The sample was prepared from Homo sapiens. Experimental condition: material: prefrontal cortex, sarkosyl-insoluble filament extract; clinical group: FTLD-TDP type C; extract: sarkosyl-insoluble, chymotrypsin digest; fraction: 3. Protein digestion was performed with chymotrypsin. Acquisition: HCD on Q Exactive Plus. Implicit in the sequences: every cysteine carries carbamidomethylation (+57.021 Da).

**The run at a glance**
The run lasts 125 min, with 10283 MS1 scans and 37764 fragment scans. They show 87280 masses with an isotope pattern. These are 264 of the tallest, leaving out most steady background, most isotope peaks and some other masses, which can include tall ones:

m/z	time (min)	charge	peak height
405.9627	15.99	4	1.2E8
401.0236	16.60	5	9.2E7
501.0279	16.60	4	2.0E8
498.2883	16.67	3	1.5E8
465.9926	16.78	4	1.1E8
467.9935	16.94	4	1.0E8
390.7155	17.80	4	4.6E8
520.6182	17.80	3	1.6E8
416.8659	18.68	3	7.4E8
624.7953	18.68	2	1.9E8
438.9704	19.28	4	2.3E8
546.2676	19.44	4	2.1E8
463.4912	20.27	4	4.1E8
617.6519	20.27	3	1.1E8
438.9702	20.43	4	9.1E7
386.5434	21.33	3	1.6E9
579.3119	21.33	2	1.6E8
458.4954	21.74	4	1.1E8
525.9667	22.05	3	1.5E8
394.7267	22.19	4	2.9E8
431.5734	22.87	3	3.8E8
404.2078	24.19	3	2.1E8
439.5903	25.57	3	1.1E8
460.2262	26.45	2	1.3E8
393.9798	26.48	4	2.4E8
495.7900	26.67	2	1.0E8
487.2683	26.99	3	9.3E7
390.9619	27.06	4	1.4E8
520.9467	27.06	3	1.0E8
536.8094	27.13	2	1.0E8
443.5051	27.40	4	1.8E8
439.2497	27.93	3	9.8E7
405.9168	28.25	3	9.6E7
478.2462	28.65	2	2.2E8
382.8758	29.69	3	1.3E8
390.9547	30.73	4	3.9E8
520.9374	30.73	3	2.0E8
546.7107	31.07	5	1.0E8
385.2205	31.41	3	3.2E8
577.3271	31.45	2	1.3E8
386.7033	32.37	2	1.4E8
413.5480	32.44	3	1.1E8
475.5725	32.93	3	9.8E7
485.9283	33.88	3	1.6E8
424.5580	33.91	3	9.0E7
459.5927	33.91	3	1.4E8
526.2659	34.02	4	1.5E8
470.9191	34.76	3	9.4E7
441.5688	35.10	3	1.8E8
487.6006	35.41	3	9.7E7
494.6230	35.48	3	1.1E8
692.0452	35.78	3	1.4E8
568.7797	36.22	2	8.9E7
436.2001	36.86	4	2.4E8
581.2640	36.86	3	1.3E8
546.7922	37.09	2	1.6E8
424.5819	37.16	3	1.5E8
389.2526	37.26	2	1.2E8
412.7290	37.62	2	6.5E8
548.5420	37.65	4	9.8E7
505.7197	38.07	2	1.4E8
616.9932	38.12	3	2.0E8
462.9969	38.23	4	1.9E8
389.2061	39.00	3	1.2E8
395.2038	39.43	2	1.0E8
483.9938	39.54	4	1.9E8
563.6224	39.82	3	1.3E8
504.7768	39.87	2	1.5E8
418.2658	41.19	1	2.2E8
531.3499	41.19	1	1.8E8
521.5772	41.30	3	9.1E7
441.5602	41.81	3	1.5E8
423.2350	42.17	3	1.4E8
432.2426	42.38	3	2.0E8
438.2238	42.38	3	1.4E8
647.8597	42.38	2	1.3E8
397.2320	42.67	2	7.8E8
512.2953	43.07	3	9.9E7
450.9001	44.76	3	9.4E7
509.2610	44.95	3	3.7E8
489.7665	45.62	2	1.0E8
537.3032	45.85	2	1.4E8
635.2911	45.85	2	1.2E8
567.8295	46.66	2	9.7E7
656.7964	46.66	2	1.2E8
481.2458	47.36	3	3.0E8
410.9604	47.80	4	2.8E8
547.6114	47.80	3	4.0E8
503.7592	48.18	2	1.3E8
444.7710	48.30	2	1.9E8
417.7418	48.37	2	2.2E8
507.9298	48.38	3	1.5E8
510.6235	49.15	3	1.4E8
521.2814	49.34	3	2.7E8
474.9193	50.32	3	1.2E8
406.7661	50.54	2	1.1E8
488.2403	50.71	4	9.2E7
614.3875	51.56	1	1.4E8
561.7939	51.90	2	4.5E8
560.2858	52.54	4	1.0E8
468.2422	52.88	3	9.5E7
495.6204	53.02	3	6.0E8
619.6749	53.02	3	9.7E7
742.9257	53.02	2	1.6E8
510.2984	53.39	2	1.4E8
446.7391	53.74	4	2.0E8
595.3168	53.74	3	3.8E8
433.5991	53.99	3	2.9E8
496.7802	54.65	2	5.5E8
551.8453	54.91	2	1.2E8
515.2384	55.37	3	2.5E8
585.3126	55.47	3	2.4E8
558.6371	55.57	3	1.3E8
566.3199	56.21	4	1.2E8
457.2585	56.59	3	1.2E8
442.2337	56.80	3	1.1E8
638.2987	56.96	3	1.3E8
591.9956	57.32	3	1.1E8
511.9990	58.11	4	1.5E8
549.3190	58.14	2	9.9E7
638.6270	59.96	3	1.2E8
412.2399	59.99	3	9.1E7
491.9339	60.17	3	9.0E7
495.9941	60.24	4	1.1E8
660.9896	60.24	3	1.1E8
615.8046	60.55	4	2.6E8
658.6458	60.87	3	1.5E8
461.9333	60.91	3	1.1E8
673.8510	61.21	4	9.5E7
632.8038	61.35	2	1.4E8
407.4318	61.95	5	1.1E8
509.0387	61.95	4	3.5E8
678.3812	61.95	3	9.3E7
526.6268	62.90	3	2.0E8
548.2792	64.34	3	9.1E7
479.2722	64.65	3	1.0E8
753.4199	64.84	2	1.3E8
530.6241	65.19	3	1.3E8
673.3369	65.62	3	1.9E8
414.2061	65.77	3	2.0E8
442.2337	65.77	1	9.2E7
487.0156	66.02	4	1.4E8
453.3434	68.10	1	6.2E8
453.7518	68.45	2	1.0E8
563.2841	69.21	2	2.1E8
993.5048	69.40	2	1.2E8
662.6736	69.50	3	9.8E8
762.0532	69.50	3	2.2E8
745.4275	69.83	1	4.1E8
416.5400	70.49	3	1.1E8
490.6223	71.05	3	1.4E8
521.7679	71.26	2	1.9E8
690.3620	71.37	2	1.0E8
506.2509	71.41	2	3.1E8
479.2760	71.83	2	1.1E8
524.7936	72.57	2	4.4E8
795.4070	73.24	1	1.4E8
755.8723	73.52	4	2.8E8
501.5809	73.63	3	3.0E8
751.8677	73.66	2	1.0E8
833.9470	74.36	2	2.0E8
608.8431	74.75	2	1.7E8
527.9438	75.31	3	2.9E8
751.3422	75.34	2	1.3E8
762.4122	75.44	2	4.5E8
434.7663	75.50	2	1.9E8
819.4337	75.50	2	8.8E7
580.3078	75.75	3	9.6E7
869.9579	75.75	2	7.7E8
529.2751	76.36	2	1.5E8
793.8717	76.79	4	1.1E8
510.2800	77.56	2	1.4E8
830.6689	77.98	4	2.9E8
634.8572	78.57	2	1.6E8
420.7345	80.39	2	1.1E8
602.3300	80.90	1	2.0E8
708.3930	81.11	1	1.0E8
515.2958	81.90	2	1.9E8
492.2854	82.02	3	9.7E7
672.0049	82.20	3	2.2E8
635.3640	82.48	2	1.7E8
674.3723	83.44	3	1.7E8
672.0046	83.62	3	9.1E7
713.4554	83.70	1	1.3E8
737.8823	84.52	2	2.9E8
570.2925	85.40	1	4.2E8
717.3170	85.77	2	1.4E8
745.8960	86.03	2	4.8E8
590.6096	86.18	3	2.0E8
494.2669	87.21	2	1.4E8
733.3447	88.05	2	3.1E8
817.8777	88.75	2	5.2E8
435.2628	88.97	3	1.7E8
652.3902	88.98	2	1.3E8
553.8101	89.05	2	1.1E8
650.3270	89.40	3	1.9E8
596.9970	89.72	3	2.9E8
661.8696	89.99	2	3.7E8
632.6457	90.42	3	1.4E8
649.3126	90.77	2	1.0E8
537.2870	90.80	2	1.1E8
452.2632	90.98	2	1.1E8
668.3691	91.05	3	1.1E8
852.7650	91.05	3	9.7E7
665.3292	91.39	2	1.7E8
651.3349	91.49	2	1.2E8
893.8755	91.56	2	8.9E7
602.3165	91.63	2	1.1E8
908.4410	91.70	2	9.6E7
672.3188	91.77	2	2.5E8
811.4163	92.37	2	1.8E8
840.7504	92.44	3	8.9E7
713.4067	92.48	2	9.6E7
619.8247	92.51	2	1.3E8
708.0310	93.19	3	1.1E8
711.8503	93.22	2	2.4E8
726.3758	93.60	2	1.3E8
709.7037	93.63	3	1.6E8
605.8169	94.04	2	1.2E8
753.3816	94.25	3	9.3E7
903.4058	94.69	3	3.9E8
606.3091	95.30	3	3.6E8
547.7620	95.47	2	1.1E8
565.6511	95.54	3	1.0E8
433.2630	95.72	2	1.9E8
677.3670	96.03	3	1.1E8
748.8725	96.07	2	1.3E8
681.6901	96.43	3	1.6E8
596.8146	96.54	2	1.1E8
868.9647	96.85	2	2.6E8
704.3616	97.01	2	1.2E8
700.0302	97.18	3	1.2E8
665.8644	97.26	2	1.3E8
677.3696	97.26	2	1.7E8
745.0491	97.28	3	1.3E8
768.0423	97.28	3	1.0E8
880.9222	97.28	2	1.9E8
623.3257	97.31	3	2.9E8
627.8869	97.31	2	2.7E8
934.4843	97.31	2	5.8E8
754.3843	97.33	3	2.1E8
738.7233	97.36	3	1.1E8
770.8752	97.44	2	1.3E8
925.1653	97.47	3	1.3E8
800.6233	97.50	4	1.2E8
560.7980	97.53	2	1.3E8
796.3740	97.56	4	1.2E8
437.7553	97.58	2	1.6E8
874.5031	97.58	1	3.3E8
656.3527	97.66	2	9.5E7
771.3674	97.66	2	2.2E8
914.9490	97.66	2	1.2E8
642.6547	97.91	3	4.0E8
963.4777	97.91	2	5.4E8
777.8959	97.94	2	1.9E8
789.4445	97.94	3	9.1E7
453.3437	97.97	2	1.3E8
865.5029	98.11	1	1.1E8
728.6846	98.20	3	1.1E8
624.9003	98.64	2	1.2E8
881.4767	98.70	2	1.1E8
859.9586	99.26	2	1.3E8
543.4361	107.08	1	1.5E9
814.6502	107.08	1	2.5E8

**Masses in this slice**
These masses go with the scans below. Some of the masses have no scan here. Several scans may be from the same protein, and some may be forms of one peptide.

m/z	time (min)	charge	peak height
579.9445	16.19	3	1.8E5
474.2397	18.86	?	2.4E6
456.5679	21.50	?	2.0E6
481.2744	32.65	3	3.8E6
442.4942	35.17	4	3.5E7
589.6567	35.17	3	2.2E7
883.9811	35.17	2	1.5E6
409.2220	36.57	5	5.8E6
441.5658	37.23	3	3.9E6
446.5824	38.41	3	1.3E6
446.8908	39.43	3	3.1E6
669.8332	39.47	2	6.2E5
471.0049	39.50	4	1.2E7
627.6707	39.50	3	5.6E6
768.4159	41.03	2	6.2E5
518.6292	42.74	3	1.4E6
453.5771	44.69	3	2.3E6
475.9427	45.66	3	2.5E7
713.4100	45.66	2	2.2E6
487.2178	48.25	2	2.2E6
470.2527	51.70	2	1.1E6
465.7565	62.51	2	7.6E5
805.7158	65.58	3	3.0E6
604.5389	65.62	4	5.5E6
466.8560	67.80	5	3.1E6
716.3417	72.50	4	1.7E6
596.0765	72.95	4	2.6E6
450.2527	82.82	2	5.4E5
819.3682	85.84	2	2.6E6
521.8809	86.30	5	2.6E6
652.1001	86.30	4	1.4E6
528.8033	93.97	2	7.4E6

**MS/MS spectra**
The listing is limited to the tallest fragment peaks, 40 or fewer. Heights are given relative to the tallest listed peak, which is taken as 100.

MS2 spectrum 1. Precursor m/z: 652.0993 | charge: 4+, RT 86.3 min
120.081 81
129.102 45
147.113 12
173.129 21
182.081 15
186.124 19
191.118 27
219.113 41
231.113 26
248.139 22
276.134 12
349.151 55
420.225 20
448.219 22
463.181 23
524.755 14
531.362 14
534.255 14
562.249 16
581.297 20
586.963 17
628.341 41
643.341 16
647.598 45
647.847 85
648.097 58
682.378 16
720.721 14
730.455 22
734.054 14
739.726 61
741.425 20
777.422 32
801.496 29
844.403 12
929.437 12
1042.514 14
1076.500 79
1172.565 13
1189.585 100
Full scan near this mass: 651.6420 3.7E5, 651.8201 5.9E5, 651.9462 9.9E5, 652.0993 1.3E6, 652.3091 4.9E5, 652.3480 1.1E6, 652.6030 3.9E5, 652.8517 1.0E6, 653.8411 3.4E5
Peak annotations: [(120.081, "imm(F)"), (129.102, "y1-H2O"), (147.113, "y1"), (248.139, "a2"), (276.134, "b2"), (531.362, "y5"), (647.598, "precursor-H2O^4"), (647.847, "precursor-NH3^4"), (648.097, "precursor-NH3^4+i"), (682.378, "y19^3"), (720.721, "y20^3"), (730.455, "y7"), (739.726, "y21^3"), (777.422, "y22^3"), (801.496, "y8"), (844.403, "b15-H2O^2")]
Match: QFLGDEETVRKAMEAVAAQGKAKK (0.90)
Protein: Phosphoglycerate mutase 1 (PGAM1, P18669)

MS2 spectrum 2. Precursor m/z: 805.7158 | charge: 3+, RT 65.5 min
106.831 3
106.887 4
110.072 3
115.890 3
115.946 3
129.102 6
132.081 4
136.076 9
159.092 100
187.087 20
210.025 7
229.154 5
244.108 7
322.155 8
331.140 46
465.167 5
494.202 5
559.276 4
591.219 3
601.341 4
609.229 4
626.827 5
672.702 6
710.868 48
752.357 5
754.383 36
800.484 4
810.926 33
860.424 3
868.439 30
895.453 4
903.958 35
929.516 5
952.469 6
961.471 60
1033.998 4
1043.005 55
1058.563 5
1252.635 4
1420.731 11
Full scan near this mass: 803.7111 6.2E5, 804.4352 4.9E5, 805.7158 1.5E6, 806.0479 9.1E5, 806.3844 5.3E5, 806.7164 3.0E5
Peak annotations: [(110.072, "imm(H)"), (136.076, "imm(Y)"), (159.092, "imm(W)"), (244.108, "int. GW"), (331.140, "b3"), (494.202, "b4"), (591.219, "b5-H2O"), (601.341, "y6"), (609.229, "b5"), (626.827, "y12^2"), (710.868, "y14^2"), (754.383, "y15^2"), (810.926, "y16^2"), (868.439, "y17^2"), (903.958, "y18^2"), (929.516, "y9"), (952.469, "y19-H2O^2"), (961.471, "y19^2"), (1033.998, "y20-H2O^2"), (1043.005, "y20^2"), (1058.563, "y10"), (1252.635, "y12"), (1420.731, "y14")]
Match: SGWYDADLSPAGHEEAKRGGQAL (0.99)
Protein: Phosphoglycerate mutase 1 (PGAM1, P18669)

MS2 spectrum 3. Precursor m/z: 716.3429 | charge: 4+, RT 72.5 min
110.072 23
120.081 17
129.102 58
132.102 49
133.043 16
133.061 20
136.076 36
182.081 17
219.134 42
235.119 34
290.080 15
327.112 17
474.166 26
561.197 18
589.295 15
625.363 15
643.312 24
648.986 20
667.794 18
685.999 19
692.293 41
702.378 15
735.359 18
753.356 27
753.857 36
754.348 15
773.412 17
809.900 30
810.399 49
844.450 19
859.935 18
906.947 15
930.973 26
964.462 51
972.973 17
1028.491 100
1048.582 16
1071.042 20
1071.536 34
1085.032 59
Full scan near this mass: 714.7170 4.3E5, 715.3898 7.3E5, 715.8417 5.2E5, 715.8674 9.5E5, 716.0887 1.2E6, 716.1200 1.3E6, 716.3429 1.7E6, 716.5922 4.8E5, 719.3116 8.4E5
Peak annotations: [(132.102, "y1"), (133.043, "imm(C(cam))"), (136.076, "imm(Y)"), (219.134, "y2"), (290.080, "int. CE"), (474.166, "int. PSCE"), (561.197, "int. PSCES"), (643.312, "b16^3"), (685.999, "b17^3"), (692.293, "y6"), (735.359, "b12^2"), (906.947, "b15^2"), (964.462, "b16^2"), (1028.491, "b17^2"), (1085.032, "b18^2")]
Match: YSNISKDRRYADLTEDQLPSCESL via the M+2 peak (0.90)
Protein: Phosphoglycerate mutase 1 (PGAM1, P18669)

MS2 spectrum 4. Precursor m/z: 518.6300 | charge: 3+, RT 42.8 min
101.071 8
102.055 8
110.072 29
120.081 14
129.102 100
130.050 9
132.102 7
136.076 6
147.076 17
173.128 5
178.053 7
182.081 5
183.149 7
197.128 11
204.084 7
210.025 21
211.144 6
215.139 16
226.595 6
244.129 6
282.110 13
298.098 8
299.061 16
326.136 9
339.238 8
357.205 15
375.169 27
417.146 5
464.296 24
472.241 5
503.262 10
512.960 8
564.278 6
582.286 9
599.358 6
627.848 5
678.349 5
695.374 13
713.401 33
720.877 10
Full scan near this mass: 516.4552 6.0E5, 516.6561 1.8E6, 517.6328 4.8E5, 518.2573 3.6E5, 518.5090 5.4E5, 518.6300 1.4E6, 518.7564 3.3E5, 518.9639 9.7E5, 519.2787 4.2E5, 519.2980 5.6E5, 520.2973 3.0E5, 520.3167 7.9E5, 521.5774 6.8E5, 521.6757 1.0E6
Peak annotations: [(101.071, "imm(Q)"), (102.055, "a1"), (130.050, "y1-NH3"), (147.076, "y1"), (215.139, "a2"), (339.238, "int. LKP"), (357.205, "y6^2"), (375.169, "y3"), (503.262, "y4"), (582.286, "b5-H2O"), (695.374, "b6-H2O"), (713.401, "y6")]
Match: ELDKNLKPIKPMQ (0.90)
Protein: Phosphoglycerate mutase 1 (PGAM1, P18669) (or a close relative)

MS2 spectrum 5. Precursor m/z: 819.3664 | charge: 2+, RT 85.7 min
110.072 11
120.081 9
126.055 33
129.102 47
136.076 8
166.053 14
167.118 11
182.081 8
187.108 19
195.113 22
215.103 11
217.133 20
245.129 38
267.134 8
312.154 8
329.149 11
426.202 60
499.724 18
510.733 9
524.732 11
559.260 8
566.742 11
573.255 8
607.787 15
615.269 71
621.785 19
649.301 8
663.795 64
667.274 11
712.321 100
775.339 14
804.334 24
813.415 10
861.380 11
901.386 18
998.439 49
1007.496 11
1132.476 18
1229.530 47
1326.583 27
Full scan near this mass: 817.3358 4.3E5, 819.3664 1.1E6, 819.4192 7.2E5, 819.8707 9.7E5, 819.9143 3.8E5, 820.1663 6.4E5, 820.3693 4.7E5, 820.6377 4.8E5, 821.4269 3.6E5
Peak annotations: [(110.072, "imm(H)"), (120.081, "imm(F)"), (136.076, "imm(Y)"), (167.118, "int. PP-CO"), (182.081, "y1"), (187.108, "a2"), (195.113, "int. PP"), (215.103, "b2"), (217.133, "int. PF-CO"), (245.129, "int. PF"), (312.154, "b3"), (329.149, "y2"), (426.202, "y3"), (566.742, "y9^2"), (615.269, "y10^2"), (649.301, "int. PPPPME"), (663.795, "y11^2"), (667.274, "int. PPMEPD"), (712.321, "y12^2"), (775.339, "y6"), (1132.476, "y9"), (1229.530, "y10"), (1326.583, "y11")]
Match: DVPPPPMEPDHPFY (0.99)
Protein: Phosphoglycerate mutase 1 (PGAM1, P18669) (or a close relative)

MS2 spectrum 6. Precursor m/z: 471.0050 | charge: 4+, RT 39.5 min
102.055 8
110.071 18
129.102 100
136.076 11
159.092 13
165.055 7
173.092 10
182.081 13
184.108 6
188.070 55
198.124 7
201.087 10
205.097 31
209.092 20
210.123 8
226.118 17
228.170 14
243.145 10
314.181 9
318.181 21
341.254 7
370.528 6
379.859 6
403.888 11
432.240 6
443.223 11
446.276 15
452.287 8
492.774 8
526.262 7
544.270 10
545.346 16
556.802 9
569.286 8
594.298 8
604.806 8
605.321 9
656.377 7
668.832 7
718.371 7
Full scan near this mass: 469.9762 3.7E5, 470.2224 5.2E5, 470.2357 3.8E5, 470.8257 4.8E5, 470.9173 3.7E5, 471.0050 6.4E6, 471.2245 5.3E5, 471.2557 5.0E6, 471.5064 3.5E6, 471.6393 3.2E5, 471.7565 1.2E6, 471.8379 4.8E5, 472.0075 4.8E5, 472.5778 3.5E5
Peak annotations: [(102.055, "imm(E)"), (110.071, "imm(H)"), (159.092, "imm(W)"), (205.097, "y1"), (226.118, "b2-NH3"), (243.145, "b2"), (314.181, "b3"), (318.181, "y2"), (341.254, "int. VKI"), (379.859, "b11^3"), (443.223, "b4"), (446.276, "y3"), (526.262, "b5-H2O"), (544.270, "b5"), (545.346, "y4"), (569.286, "b11^2"), (604.806, "b12^2"), (656.377, "y5-NH3"), (668.832, "b13^2"), (718.371, "b14^2")]
Match: NKAETAAKHGEAQVKIW (0.98)
Protein: Phosphoglycerate mutase 1 (PGAM1, P18669) (or a close relative)

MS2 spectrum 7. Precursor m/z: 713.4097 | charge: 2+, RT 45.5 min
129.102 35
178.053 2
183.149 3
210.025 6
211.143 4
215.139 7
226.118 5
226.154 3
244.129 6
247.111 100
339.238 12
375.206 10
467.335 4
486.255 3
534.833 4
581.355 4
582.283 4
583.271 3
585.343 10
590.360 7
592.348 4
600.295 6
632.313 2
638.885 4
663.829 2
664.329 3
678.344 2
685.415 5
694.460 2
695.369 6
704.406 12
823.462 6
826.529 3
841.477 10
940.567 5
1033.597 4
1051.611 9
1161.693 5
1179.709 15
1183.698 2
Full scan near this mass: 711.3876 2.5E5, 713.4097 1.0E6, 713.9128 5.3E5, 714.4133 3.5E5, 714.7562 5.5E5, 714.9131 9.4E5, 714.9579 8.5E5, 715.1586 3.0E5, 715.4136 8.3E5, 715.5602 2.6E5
Against scan 4, this peptide measures about 128.06 Da lighter. Moved by the same mass: that scan's y3 to 247.111 (y2 here), y4 to 375.206 (y3 here), y6 to 585.343 (y5 here).
Peak annotations: [(183.149, "int. PI-CO"), (211.143, "int. PI"), (215.139, "a2"), (226.154, "int. KP"), (244.129, "int. DK"), (247.111, "y2"), (339.238, "int. LKP"), (375.206, "y3"), (467.335, "int. KPIK"), (486.255, "b4"), (534.833, "y9^2"), (581.355, "b10-H2O^2"), (582.283, "b5-H2O"), (583.271, "b5-NH3"), (585.343, "y5"), (590.360, "b10^2"), (592.348, "y10^2"), (600.295, "b5"), (638.885, "b11^2"), (695.369, "b6-H2O"), (704.406, "precursor-H2O^2"), (823.462, "b7-H2O"), (826.529, "y7"), (841.477, "b7"), (940.567, "y8"), (1033.597, "b9-H2O"), (1051.611, "b9"), (1161.693, "b10-H2O"), (1179.709, "b10")]
Match: ELDKNLKPIKPM (0.99)
Protein: Phosphoglycerate mutase 1 (PGAM1, P18669) (or a close relative)

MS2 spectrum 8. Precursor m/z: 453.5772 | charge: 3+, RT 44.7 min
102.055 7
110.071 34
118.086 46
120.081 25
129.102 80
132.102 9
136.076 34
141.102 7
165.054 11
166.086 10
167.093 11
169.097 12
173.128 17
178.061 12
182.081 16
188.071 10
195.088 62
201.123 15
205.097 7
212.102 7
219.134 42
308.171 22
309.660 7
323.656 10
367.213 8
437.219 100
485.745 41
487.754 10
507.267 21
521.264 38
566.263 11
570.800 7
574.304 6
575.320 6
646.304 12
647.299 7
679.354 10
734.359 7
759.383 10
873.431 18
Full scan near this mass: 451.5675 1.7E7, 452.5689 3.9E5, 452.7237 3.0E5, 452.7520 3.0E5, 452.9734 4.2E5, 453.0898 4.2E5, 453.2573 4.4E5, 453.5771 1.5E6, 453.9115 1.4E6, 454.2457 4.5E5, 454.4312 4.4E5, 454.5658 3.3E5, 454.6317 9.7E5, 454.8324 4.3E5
Peak annotations: [(110.071, "imm(H)"), (118.086, "y1"), (141.102, "int. PA-CO"), (167.093, "a2"), (169.097, "int. PA"), (195.088, "b2"), (201.123, "y2-H2O"), (212.102, "int. NP"), (219.134, "y2"), (308.171, "b3"), (323.656, "b7^2"), (437.219, "b9^2"), (485.745, "b10^2"), (521.264, "b11^2"), (570.800, "b12^2"), (574.304, "y12-NH3^2"), (646.304, "b7"), (759.383, "b8"), (873.431, "b9")]
Match: GHISGGHINPAVTV (0.99)
Protein: Aquaporin-4 (AQP4, P55087)

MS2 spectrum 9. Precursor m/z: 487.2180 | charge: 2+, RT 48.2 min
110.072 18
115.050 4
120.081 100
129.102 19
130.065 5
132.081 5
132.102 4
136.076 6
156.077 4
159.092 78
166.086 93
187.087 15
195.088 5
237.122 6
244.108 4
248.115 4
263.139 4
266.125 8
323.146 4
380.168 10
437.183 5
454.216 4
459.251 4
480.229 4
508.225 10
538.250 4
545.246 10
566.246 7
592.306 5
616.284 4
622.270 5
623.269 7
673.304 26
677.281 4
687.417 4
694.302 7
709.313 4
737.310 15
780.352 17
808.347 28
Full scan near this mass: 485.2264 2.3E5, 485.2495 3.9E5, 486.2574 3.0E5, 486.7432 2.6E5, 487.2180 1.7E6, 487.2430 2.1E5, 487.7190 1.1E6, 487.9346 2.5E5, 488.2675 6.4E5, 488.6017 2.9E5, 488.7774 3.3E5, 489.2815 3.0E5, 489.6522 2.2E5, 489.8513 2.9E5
Peak annotations: [(110.072, "imm(H)"), (115.050, "b2"), (120.081, "imm(F)"), (159.092, "imm(W)"), (166.086, "y1"), (195.088, "int. HG"), (237.122, "y2"), (244.108, "int. GW"), (266.125, "int. GAH"), (323.146, "int. GAHG"), (538.250, "a6"), (545.246, "y6"), (566.246, "b6"), (616.284, "y7"), (623.269, "b7"), (673.304, "y8"), (709.313, "a9"), (737.310, "b9"), (780.352, "a10"), (808.347, "b10")]
Match: GGWGAHGGGAF (0.99)
Protein: S-adenosylmethionine synthase isoform type-1 (MAT1A, Q00266) (or a close relative)

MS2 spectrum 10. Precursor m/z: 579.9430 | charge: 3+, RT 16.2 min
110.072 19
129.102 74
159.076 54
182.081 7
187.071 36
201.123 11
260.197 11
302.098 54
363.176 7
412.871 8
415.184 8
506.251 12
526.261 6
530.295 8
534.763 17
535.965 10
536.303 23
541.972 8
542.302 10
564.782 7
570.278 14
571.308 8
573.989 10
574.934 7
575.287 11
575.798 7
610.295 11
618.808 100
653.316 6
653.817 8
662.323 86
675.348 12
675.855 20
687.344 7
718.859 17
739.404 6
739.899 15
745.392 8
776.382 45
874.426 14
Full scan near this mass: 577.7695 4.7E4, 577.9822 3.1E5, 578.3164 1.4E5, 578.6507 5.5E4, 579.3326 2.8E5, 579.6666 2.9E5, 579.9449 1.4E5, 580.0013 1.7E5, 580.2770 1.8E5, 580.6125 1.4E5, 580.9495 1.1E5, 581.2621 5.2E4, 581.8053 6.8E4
Peak annotations: [(110.072, "imm(H)"), (159.076, "a2"), (187.071, "b2"), (201.123, "int. LS"), (302.098, "b3"), (363.176, "int. PAGH"), (415.184, "b4"), (506.251, "y9^2"), (534.763, "y10^2"), (570.278, "y11^2"), (610.295, "y12-NH3^2"), (618.808, "y12^2"), (653.316, "y13-H2O^2"), (653.817, "y13-NH3^2"), (662.323, "y13^2"), (718.859, "y14^2"), (745.392, "y7"), (776.382, "y15^2"), (874.426, "y8")]
Match: DADLSPAGHEEAKRGGQ (0.99)
Protein: Phosphoglycerate mutase 1 (PGAM1, P18669) (or a close relative)

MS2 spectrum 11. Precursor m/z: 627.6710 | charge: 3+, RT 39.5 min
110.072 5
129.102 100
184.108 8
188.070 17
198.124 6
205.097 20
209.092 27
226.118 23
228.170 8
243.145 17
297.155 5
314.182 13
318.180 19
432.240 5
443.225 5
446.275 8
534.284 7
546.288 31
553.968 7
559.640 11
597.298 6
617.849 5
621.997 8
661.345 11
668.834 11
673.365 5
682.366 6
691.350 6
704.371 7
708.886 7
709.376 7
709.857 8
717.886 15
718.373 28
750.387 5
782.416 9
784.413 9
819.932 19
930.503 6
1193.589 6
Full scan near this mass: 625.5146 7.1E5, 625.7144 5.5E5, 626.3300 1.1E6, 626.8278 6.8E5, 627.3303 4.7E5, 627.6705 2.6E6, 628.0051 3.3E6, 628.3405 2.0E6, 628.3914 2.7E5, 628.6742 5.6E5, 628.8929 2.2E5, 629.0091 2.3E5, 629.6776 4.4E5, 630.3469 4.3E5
The same neutral mass as scan 6, at another charge and at about the same time. The peaks in common include scan 6's b2, b3, b4, b13^2, b14^2, y1, y2 and y3.
Peak annotations: [(110.072, "imm(H)"), (205.097, "y1"), (226.118, "b2-NH3"), (228.170, "int. VK"), (243.145, "b2"), (297.155, "b3-NH3"), (314.182, "b3"), (318.180, "y2"), (443.225, "b4"), (446.275, "y3"), (534.284, "y9^2"), (597.298, "b6-H2O"), (621.997, "precursor-NH3^3"), (668.834, "b13^2"), (709.857, "b14-NH3^2"), (718.373, "b14^2"), (782.416, "b15^2"), (784.413, "y14^2"), (819.932, "y15^2"), (930.503, "y8")]
Match: NKAETAAKHGEAQVKIW (0.99)
Protein: Phosphoglycerate mutase 1 (PGAM1, P18669) (or a close relative)

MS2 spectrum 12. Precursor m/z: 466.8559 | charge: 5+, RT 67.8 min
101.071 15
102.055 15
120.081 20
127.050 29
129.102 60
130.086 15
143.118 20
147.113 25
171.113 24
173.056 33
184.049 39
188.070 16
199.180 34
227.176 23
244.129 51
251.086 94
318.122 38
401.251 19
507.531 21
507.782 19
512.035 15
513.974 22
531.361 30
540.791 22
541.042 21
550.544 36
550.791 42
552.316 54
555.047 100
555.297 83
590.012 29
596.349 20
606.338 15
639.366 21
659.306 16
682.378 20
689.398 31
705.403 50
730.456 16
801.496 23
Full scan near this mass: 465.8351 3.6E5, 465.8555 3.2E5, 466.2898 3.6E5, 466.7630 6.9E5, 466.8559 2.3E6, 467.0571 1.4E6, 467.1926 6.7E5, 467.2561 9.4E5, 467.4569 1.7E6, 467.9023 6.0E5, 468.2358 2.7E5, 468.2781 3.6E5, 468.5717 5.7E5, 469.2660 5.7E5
Against scan 1, the neutral mass is about 275.12 Da lighter. The peaks in common include scan 1's y1, y5, y7, y8 and y19^3.
Peak annotations: [(101.071, "imm(Q)"), (102.055, "imm(E)"), (129.102, "y1-H2O"), (130.086, "y1-NH3"), (143.118, "a2"), (147.113, "y1"), (171.113, "b2"), (401.251, "y8^2"), (531.361, "y5"), (596.349, "y17^3"), (639.366, "y18^3"), (682.378, "y19^3"), (730.456, "y7"), (801.496, "y8")]
Match: LGDEETVRKAMEAVAAQGKAKK (0.90)
Protein: Phosphoglycerate mutase 1 (PGAM1, P18669)

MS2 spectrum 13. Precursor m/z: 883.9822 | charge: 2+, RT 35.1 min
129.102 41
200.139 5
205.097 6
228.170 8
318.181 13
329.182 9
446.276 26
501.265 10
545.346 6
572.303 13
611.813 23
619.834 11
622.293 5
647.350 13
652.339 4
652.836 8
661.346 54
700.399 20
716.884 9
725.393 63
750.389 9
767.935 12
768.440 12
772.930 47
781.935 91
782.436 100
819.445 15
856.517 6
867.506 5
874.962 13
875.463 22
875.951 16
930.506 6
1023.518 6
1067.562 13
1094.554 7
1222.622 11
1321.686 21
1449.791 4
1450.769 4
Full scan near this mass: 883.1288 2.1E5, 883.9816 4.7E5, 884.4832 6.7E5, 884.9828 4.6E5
Relative to scan 6, this peptide measures about 114.04 Da lighter. Shared peaks include scan 6's y1, y2, y3 and y4. Moved by the same mass, divided by the ion's charge: that scan's b3 to 200.139 (b2 here), b4 to 329.182 (b3 here), b13^2 to 611.813 (b12^2 here), b14^2 to 661.346 (b13^2 here).
Peak annotations: [(200.139, "b2"), (205.097, "y1"), (228.170, "int. VK"), (318.181, "y2"), (329.182, "b3"), (446.276, "y3"), (501.265, "b5"), (545.346, "y4"), (572.303, "b6"), (611.813, "b12^2"), (652.339, "b13-H2O^2"), (652.836, "b13-NH3^2"), (661.346, "b13^2"), (700.399, "b7"), (716.884, "b14-NH3^2"), (725.393, "b14^2"), (772.930, "b15-H2O^2"), (781.935, "b15^2"), (782.436, "b15^2+i"), (819.445, "b8-H2O"), (875.463, "precursor-NH3^2"), (930.506, "y8"), (1023.518, "b10"), (1067.562, "y9"), (1094.554, "b11"), (1222.622, "b12"), (1321.686, "b13"), (1449.791, "b14")]
Match: KAETAAKHGEAQVKIW (0.99)
Protein: Phosphoglycerate mutase 1 (PGAM1, P18669) (or a close relative)

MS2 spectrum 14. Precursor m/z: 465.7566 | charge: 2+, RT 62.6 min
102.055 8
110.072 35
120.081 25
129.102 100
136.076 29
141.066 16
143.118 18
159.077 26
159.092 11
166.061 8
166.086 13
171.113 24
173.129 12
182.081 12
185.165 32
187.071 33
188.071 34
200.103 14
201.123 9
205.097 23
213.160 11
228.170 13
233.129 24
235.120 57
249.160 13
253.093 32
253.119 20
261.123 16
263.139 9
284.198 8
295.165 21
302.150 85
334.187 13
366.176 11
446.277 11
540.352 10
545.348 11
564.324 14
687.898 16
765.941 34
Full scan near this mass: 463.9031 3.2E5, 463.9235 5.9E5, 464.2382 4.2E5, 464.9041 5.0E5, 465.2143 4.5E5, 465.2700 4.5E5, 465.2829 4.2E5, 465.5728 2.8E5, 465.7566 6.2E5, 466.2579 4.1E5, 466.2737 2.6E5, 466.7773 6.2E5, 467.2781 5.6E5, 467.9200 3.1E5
Compared with scan 13, this peptide measures about 836.45 Da lighter. Shared peaks include scan 13's y1, y3 and y4. Moved by the same mass: scan 13's b10 to 187.071 (b2 here).
Peak annotations: [(102.055, "imm(E)"), (159.077, "a2"), (159.092, "imm(W)"), (187.071, "b2"), (205.097, "y1"), (446.277, "y3"), (545.348, "y4")]
Match: GEAQVKIW (0.85); or none of these (0.15)
Protein: Phosphoglycerate mutase 1 (PGAM1, P18669) (or a close relative)

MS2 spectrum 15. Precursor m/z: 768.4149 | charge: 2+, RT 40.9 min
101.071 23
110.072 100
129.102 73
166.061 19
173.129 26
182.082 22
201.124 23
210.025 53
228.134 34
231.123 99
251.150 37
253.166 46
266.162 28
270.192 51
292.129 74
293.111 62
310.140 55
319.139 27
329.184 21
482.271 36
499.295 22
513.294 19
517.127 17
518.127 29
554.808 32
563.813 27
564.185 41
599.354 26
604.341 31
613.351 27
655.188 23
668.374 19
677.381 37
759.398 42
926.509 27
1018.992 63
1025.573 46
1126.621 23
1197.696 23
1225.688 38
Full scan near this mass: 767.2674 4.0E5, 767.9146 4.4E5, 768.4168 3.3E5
Peak annotations: [(101.071, "imm(Q)"), (173.129, "int. VT-CO"), (182.082, "y1"), (201.124, "int. VT"), (228.134, "int. QV"), (253.166, "b2-NH3"), (270.192, "b2"), (292.129, "y2-H2O"), (293.111, "y2-NH3"), (310.140, "y2"), (329.184, "int. TQV"), (482.271, "b4"), (513.294, "b9^2"), (554.808, "b10-H2O^2"), (563.813, "b10^2"), (604.341, "b11-H2O^2"), (613.351, "b11^2"), (668.374, "b12-H2O^2"), (677.381, "b12^2"), (759.398, "precursor-NH3^2"), (926.509, "b8"), (1025.573, "b9"), (1126.621, "b10"), (1197.696, "a11"), (1225.688, "b11")]
Match: LRPDSKTQVTVQY via the M+1 peak (0.99)
Protein: S-adenosylmethionine synthase isoform type-1 (MAT1A, Q00266) (or a close relative)

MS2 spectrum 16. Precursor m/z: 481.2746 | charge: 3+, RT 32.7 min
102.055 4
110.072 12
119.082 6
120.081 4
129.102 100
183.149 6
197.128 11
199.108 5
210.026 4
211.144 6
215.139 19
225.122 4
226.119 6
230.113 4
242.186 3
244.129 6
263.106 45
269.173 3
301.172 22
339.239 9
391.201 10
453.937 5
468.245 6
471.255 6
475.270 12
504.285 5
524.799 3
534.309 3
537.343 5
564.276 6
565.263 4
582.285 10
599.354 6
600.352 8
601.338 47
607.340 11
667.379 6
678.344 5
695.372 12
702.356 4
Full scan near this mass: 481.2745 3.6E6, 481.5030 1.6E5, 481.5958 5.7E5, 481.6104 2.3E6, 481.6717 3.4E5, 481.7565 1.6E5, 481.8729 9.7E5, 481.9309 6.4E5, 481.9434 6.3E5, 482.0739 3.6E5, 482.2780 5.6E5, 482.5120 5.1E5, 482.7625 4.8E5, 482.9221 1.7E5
Relative to scan 7, the neutral mass is about 16.00 Da heavier. Moved by the same mass: that scan's y2 to 263.106, y3 to 391.201, y5 to 601.338.
Peak annotations: [(102.055, "a1"), (183.149, "int. PI-CO"), (199.108, "y2-CH4SO"), (211.144, "int. PI"), (215.139, "a2"), (225.122, "b2-H2O"), (242.186, "int. LK"), (244.129, "int. DK"), (263.106, "y2"), (269.173, "y5-CH4SO^2"), (301.172, "y5^2"), (339.239, "int. LKP"), (391.201, "y3"), (468.245, "b4-H2O"), (471.255, "int. LDKN"), (475.270, "precursor-H2O^3"), (504.285, "y4"), (537.343, "y5-CH4SO"), (582.285, "b5-H2O"), (601.338, "y5"), (695.372, "b6-H2O")]
Match: ELDKNLKPIKPM[+15.9949] (0.90)
Protein: Phosphoglycerate mutase 1 (PGAM1, P18669) (or a close relative)

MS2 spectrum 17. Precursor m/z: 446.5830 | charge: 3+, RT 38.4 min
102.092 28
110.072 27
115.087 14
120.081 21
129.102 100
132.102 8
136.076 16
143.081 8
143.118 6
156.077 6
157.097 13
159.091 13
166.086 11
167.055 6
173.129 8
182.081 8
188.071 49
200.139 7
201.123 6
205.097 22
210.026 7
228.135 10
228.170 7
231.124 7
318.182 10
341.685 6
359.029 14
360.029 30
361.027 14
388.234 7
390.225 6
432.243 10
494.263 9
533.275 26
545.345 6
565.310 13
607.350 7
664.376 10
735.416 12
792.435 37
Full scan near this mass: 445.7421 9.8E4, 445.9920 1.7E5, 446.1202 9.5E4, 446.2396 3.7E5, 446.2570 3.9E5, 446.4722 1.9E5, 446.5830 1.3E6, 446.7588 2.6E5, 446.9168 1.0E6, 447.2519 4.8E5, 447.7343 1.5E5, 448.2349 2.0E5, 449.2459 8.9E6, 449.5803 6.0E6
Against scan 13, the neutral mass is about 429.22 Da lighter. Shared peaks include that scan's y1, y2 and y4. Shifted by that mass: scan 13's b6 to 143.081 (b2 here).
Peak annotations: [(110.072, "imm(H)"), (115.087, "a2"), (143.081, "b2"), (159.091, "imm(W)"), (205.097, "y1"), (318.182, "y2"), (390.225, "b4-H2O"), (545.345, "y4")]
Match: AAKHGEAQVKIW (0.90)
Protein: Phosphoglycerate mutase 1 (PGAM1, P18669) (or a close relative)

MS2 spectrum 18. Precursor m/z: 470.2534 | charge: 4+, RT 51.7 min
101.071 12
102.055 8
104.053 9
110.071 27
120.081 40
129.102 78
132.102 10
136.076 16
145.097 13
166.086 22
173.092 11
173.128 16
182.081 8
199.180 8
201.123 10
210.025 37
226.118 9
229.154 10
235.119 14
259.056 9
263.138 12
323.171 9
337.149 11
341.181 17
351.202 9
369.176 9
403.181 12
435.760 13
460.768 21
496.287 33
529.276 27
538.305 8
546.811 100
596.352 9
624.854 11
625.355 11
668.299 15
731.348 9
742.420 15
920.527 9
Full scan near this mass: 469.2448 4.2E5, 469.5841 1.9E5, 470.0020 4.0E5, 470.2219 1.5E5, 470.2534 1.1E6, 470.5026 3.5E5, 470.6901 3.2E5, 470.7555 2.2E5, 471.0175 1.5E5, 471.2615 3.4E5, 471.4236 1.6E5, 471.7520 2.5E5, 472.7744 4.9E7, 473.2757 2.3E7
Peak annotations: [(101.071, "imm(Q)"), (102.055, "a1"), (120.081, "imm(F)"), (145.097, "int. TA-CO"), (166.086, "y1"), (173.092, "int. TA"), (173.128, "int. SL-CO"), (201.123, "int. SL"), (351.202, "y3"), (369.176, "b4-H2O"), (460.768, "y8^2"), (496.287, "y9^2"), (546.811, "y10^2"), (624.854, "y12^2"), (625.355, "y12^2+i"), (668.299, "b7-H2O"), (920.527, "y8")]
Match: EGSLQNGVTAADRVKKGF via the M+1 peak (0.90)
Protein: Regulator of nonsense transcripts 1 (UPF1, Q92900)

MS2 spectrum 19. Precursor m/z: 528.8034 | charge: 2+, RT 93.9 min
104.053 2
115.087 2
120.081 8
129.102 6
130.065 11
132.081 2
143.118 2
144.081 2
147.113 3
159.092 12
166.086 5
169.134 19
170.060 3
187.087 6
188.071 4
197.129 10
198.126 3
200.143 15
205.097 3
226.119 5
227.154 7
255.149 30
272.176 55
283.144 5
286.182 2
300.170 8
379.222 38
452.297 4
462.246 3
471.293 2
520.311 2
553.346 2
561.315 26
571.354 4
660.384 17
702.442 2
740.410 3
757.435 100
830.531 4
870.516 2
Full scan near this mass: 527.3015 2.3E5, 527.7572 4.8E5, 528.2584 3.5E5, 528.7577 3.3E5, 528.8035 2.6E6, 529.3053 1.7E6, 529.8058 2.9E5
Peak annotations: [(159.092, "imm(W)"), (169.134, "int. PV-CO"), (187.087, "y1-H2O"), (197.129, "int. PV"), (205.097, "y1"), (272.176, "a2"), (300.170, "b2"), (379.222, "y6^2"), (452.297, "int. PVVR"), (462.246, "y3"), (553.346, "int. PVVRT"), (561.315, "y4"), (660.384, "y5"), (740.410, "y6-NH3"), (757.435, "y6"), (870.516, "y7")]
Match: WLPVVRTW (0.99)
Protein: Phosphoglycerate mutase 1 (PGAM1, P18669) (or a close relative)

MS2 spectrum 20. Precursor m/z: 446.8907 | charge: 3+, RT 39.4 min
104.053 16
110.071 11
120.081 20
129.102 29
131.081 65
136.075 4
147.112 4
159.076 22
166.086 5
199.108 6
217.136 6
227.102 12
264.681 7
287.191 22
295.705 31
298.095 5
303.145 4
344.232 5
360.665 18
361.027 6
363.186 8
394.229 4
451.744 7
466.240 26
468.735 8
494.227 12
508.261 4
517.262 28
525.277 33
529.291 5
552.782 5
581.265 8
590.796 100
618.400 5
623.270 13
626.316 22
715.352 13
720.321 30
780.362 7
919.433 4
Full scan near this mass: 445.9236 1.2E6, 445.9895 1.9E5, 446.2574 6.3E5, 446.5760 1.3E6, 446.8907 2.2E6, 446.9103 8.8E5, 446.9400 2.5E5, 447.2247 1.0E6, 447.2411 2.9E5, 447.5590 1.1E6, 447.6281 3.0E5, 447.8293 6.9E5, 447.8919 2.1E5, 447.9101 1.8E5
Peak annotations: [(104.053, "imm(M)"), (120.081, "imm(F)"), (131.081, "a2"), (159.076, "b2"), (166.086, "y1"), (466.240, "y4"), (468.735, "y9^2"), (525.277, "y10^2"), (581.265, "y5"), (590.796, "y11^2"), (626.316, "y12^2"), (780.362, "y8"), (919.433, "y9-NH3")]
Match: SAMIRGAADGSRF (0.99)
Protein: 5-hydroxymethyl-dUMP N-hydrolase (DNPH1, O43598)

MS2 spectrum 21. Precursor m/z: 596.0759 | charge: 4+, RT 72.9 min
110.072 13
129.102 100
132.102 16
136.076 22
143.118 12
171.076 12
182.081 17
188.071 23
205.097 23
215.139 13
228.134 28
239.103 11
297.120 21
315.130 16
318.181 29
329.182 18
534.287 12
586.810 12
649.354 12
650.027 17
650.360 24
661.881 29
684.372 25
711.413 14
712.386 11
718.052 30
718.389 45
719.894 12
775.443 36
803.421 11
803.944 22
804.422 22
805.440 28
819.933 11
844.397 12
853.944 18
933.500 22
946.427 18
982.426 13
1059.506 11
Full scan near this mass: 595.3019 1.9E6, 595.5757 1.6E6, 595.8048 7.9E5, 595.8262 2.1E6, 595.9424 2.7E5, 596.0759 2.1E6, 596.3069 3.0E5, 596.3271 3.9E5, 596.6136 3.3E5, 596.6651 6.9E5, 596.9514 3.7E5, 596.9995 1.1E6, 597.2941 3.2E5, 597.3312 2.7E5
Peak annotations: [(110.072, "imm(H)"), (205.097, "y1"), (228.134, "b3"), (318.181, "y2"), (329.182, "b4"), (534.287, "y9^2"), (684.372, "y19^3"), (718.052, "y20^3"), (718.389, "y20^3+i"), (719.894, "y13^2"), (819.933, "y15^2"), (853.944, "b18^2")]
Match: GGLTGLNKAETAAKHGEAQVKIW via the M+2 peak (0.90)
Protein: Phosphoglycerate mutase 1 (PGAM1, P18669) (or a close relative)

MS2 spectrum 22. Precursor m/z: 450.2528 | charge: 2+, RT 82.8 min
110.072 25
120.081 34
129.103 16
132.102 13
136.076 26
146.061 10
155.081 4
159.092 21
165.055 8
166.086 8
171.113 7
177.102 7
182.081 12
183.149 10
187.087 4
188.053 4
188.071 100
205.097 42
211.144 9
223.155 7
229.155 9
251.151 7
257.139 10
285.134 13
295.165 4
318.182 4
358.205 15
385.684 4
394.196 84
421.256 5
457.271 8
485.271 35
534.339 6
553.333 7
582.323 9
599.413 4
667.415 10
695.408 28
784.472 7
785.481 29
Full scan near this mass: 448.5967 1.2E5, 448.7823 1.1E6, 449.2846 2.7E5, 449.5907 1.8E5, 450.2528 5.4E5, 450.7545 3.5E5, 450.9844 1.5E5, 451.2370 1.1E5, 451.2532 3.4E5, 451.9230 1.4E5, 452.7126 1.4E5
Peak annotations: [(159.092, "imm(W)"), (187.087, "y1-H2O"), (205.097, "y1"), (318.182, "y2"), (485.271, "b5"), (582.323, "b6"), (667.415, "a7"), (695.408, "b7")]
Match: KGDLAPLW (0.90)
Protein: Regulator of nonsense transcripts 1 (UPF1, Q92900)

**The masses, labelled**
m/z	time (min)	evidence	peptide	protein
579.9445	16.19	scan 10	DADLSPAGHEEAKRGGQ	PGAM1 (or a close relative)
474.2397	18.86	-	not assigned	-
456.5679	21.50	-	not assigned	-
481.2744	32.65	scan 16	ELDKNLKPIKPM[+15.9949]	PGAM1 (or a close relative)
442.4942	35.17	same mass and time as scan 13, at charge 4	KAETAAKHGEAQVKIW	PGAM1 (or a close relative)
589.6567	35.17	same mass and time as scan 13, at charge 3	KAETAAKHGEAQVKIW	PGAM1 (or a close relative)
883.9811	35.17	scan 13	KAETAAKHGEAQVKIW	PGAM1 (or a close relative)
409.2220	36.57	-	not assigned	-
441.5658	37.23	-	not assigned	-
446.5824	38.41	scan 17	AAKHGEAQVKIW	PGAM1 (or a close relative)
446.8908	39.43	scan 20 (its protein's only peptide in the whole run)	SAMIRGAADGSRF	DNPH1 (rests on one peptide)
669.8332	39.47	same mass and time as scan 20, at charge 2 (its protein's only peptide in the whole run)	SAMIRGAADGSRF	DNPH1 (rests on one peptide)
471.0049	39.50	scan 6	NKAETAAKHGEAQVKIW	PGAM1 (or a close relative)
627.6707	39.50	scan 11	NKAETAAKHGEAQVKIW	PGAM1 (or a close relative)
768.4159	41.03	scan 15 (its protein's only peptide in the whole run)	LRPDSKTQVTVQY via the M+1 peak	MAT1A (or a close relative) (rests on one peptide)
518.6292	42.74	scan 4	ELDKNLKPIKPMQ	PGAM1 (or a close relative)
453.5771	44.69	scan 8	GHISGGHINPAVTV	AQP4
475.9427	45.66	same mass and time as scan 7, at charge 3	ELDKNLKPIKPM	PGAM1 (or a close relative)
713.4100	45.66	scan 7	ELDKNLKPIKPM	PGAM1 (or a close relative)
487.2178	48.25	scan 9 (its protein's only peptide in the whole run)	GGWGAHGGGAF	MAT1A (or a close relative) (rests on one peptide)
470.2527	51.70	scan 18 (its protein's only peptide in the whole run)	EGSLQNGVTAADRVKKGF via the M+1 peak	UPF1 (rests on one peptide)
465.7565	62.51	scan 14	GEAQVKIW	PGAM1 (or a close relative)
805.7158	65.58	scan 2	SGWYDADLSPAGHEEAKRGGQAL	PGAM1
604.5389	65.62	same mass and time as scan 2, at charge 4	SGWYDADLSPAGHEEAKRGGQAL	PGAM1
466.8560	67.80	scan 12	LGDEETVRKAMEAVAAQGKAKK	PGAM1
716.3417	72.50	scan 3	YSNISKDRRYADLTEDQLPSCESL via the M+2 peak	PGAM1
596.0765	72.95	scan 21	GGLTGLNKAETAAKHGEAQVKIW via the M+2 peak	PGAM1 (or a close relative)
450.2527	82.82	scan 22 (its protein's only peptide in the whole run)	KGDLAPLW	UPF1 (rests on one peptide)
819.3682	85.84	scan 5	DVPPPPMEPDHPFY	PGAM1 (or a close relative)
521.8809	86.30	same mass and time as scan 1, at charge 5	QFLGDEETVRKAMEAVAAQGKAKK	PGAM1
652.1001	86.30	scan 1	QFLGDEETVRKAMEAVAAQGKAKK	PGAM1
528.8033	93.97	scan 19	WLPVVRTW	PGAM1 (or a close relative)

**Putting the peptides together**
- Scans 1, 2, 3, 4, 5, 6, 7, 10, 11, 12, 13, 14, 16, 17, 19 and 21: 14 peptides of Phosphoglycerate mutase 1 (PGAM1, P18669). These scans cover residues 23-45, 78-85, 93-115, 120-156 and 219-254 of its 254 residues. 10 of the peptides could also come from a close relative.
- Scans 9 and 15: 2 peptides of S-adenosylmethionine synthase isoform type-1 (MAT1A, Q00266). These scans cover residues 176-188 and 272-282 of its 395 residues. Each could also come from a close relative.
- Scans 18 and 22: 2 peptides of Regulator of nonsense transcripts 1 (UPF1, Q92900). These scans cover residues 378-385 and 729-746 of its 1129 residues.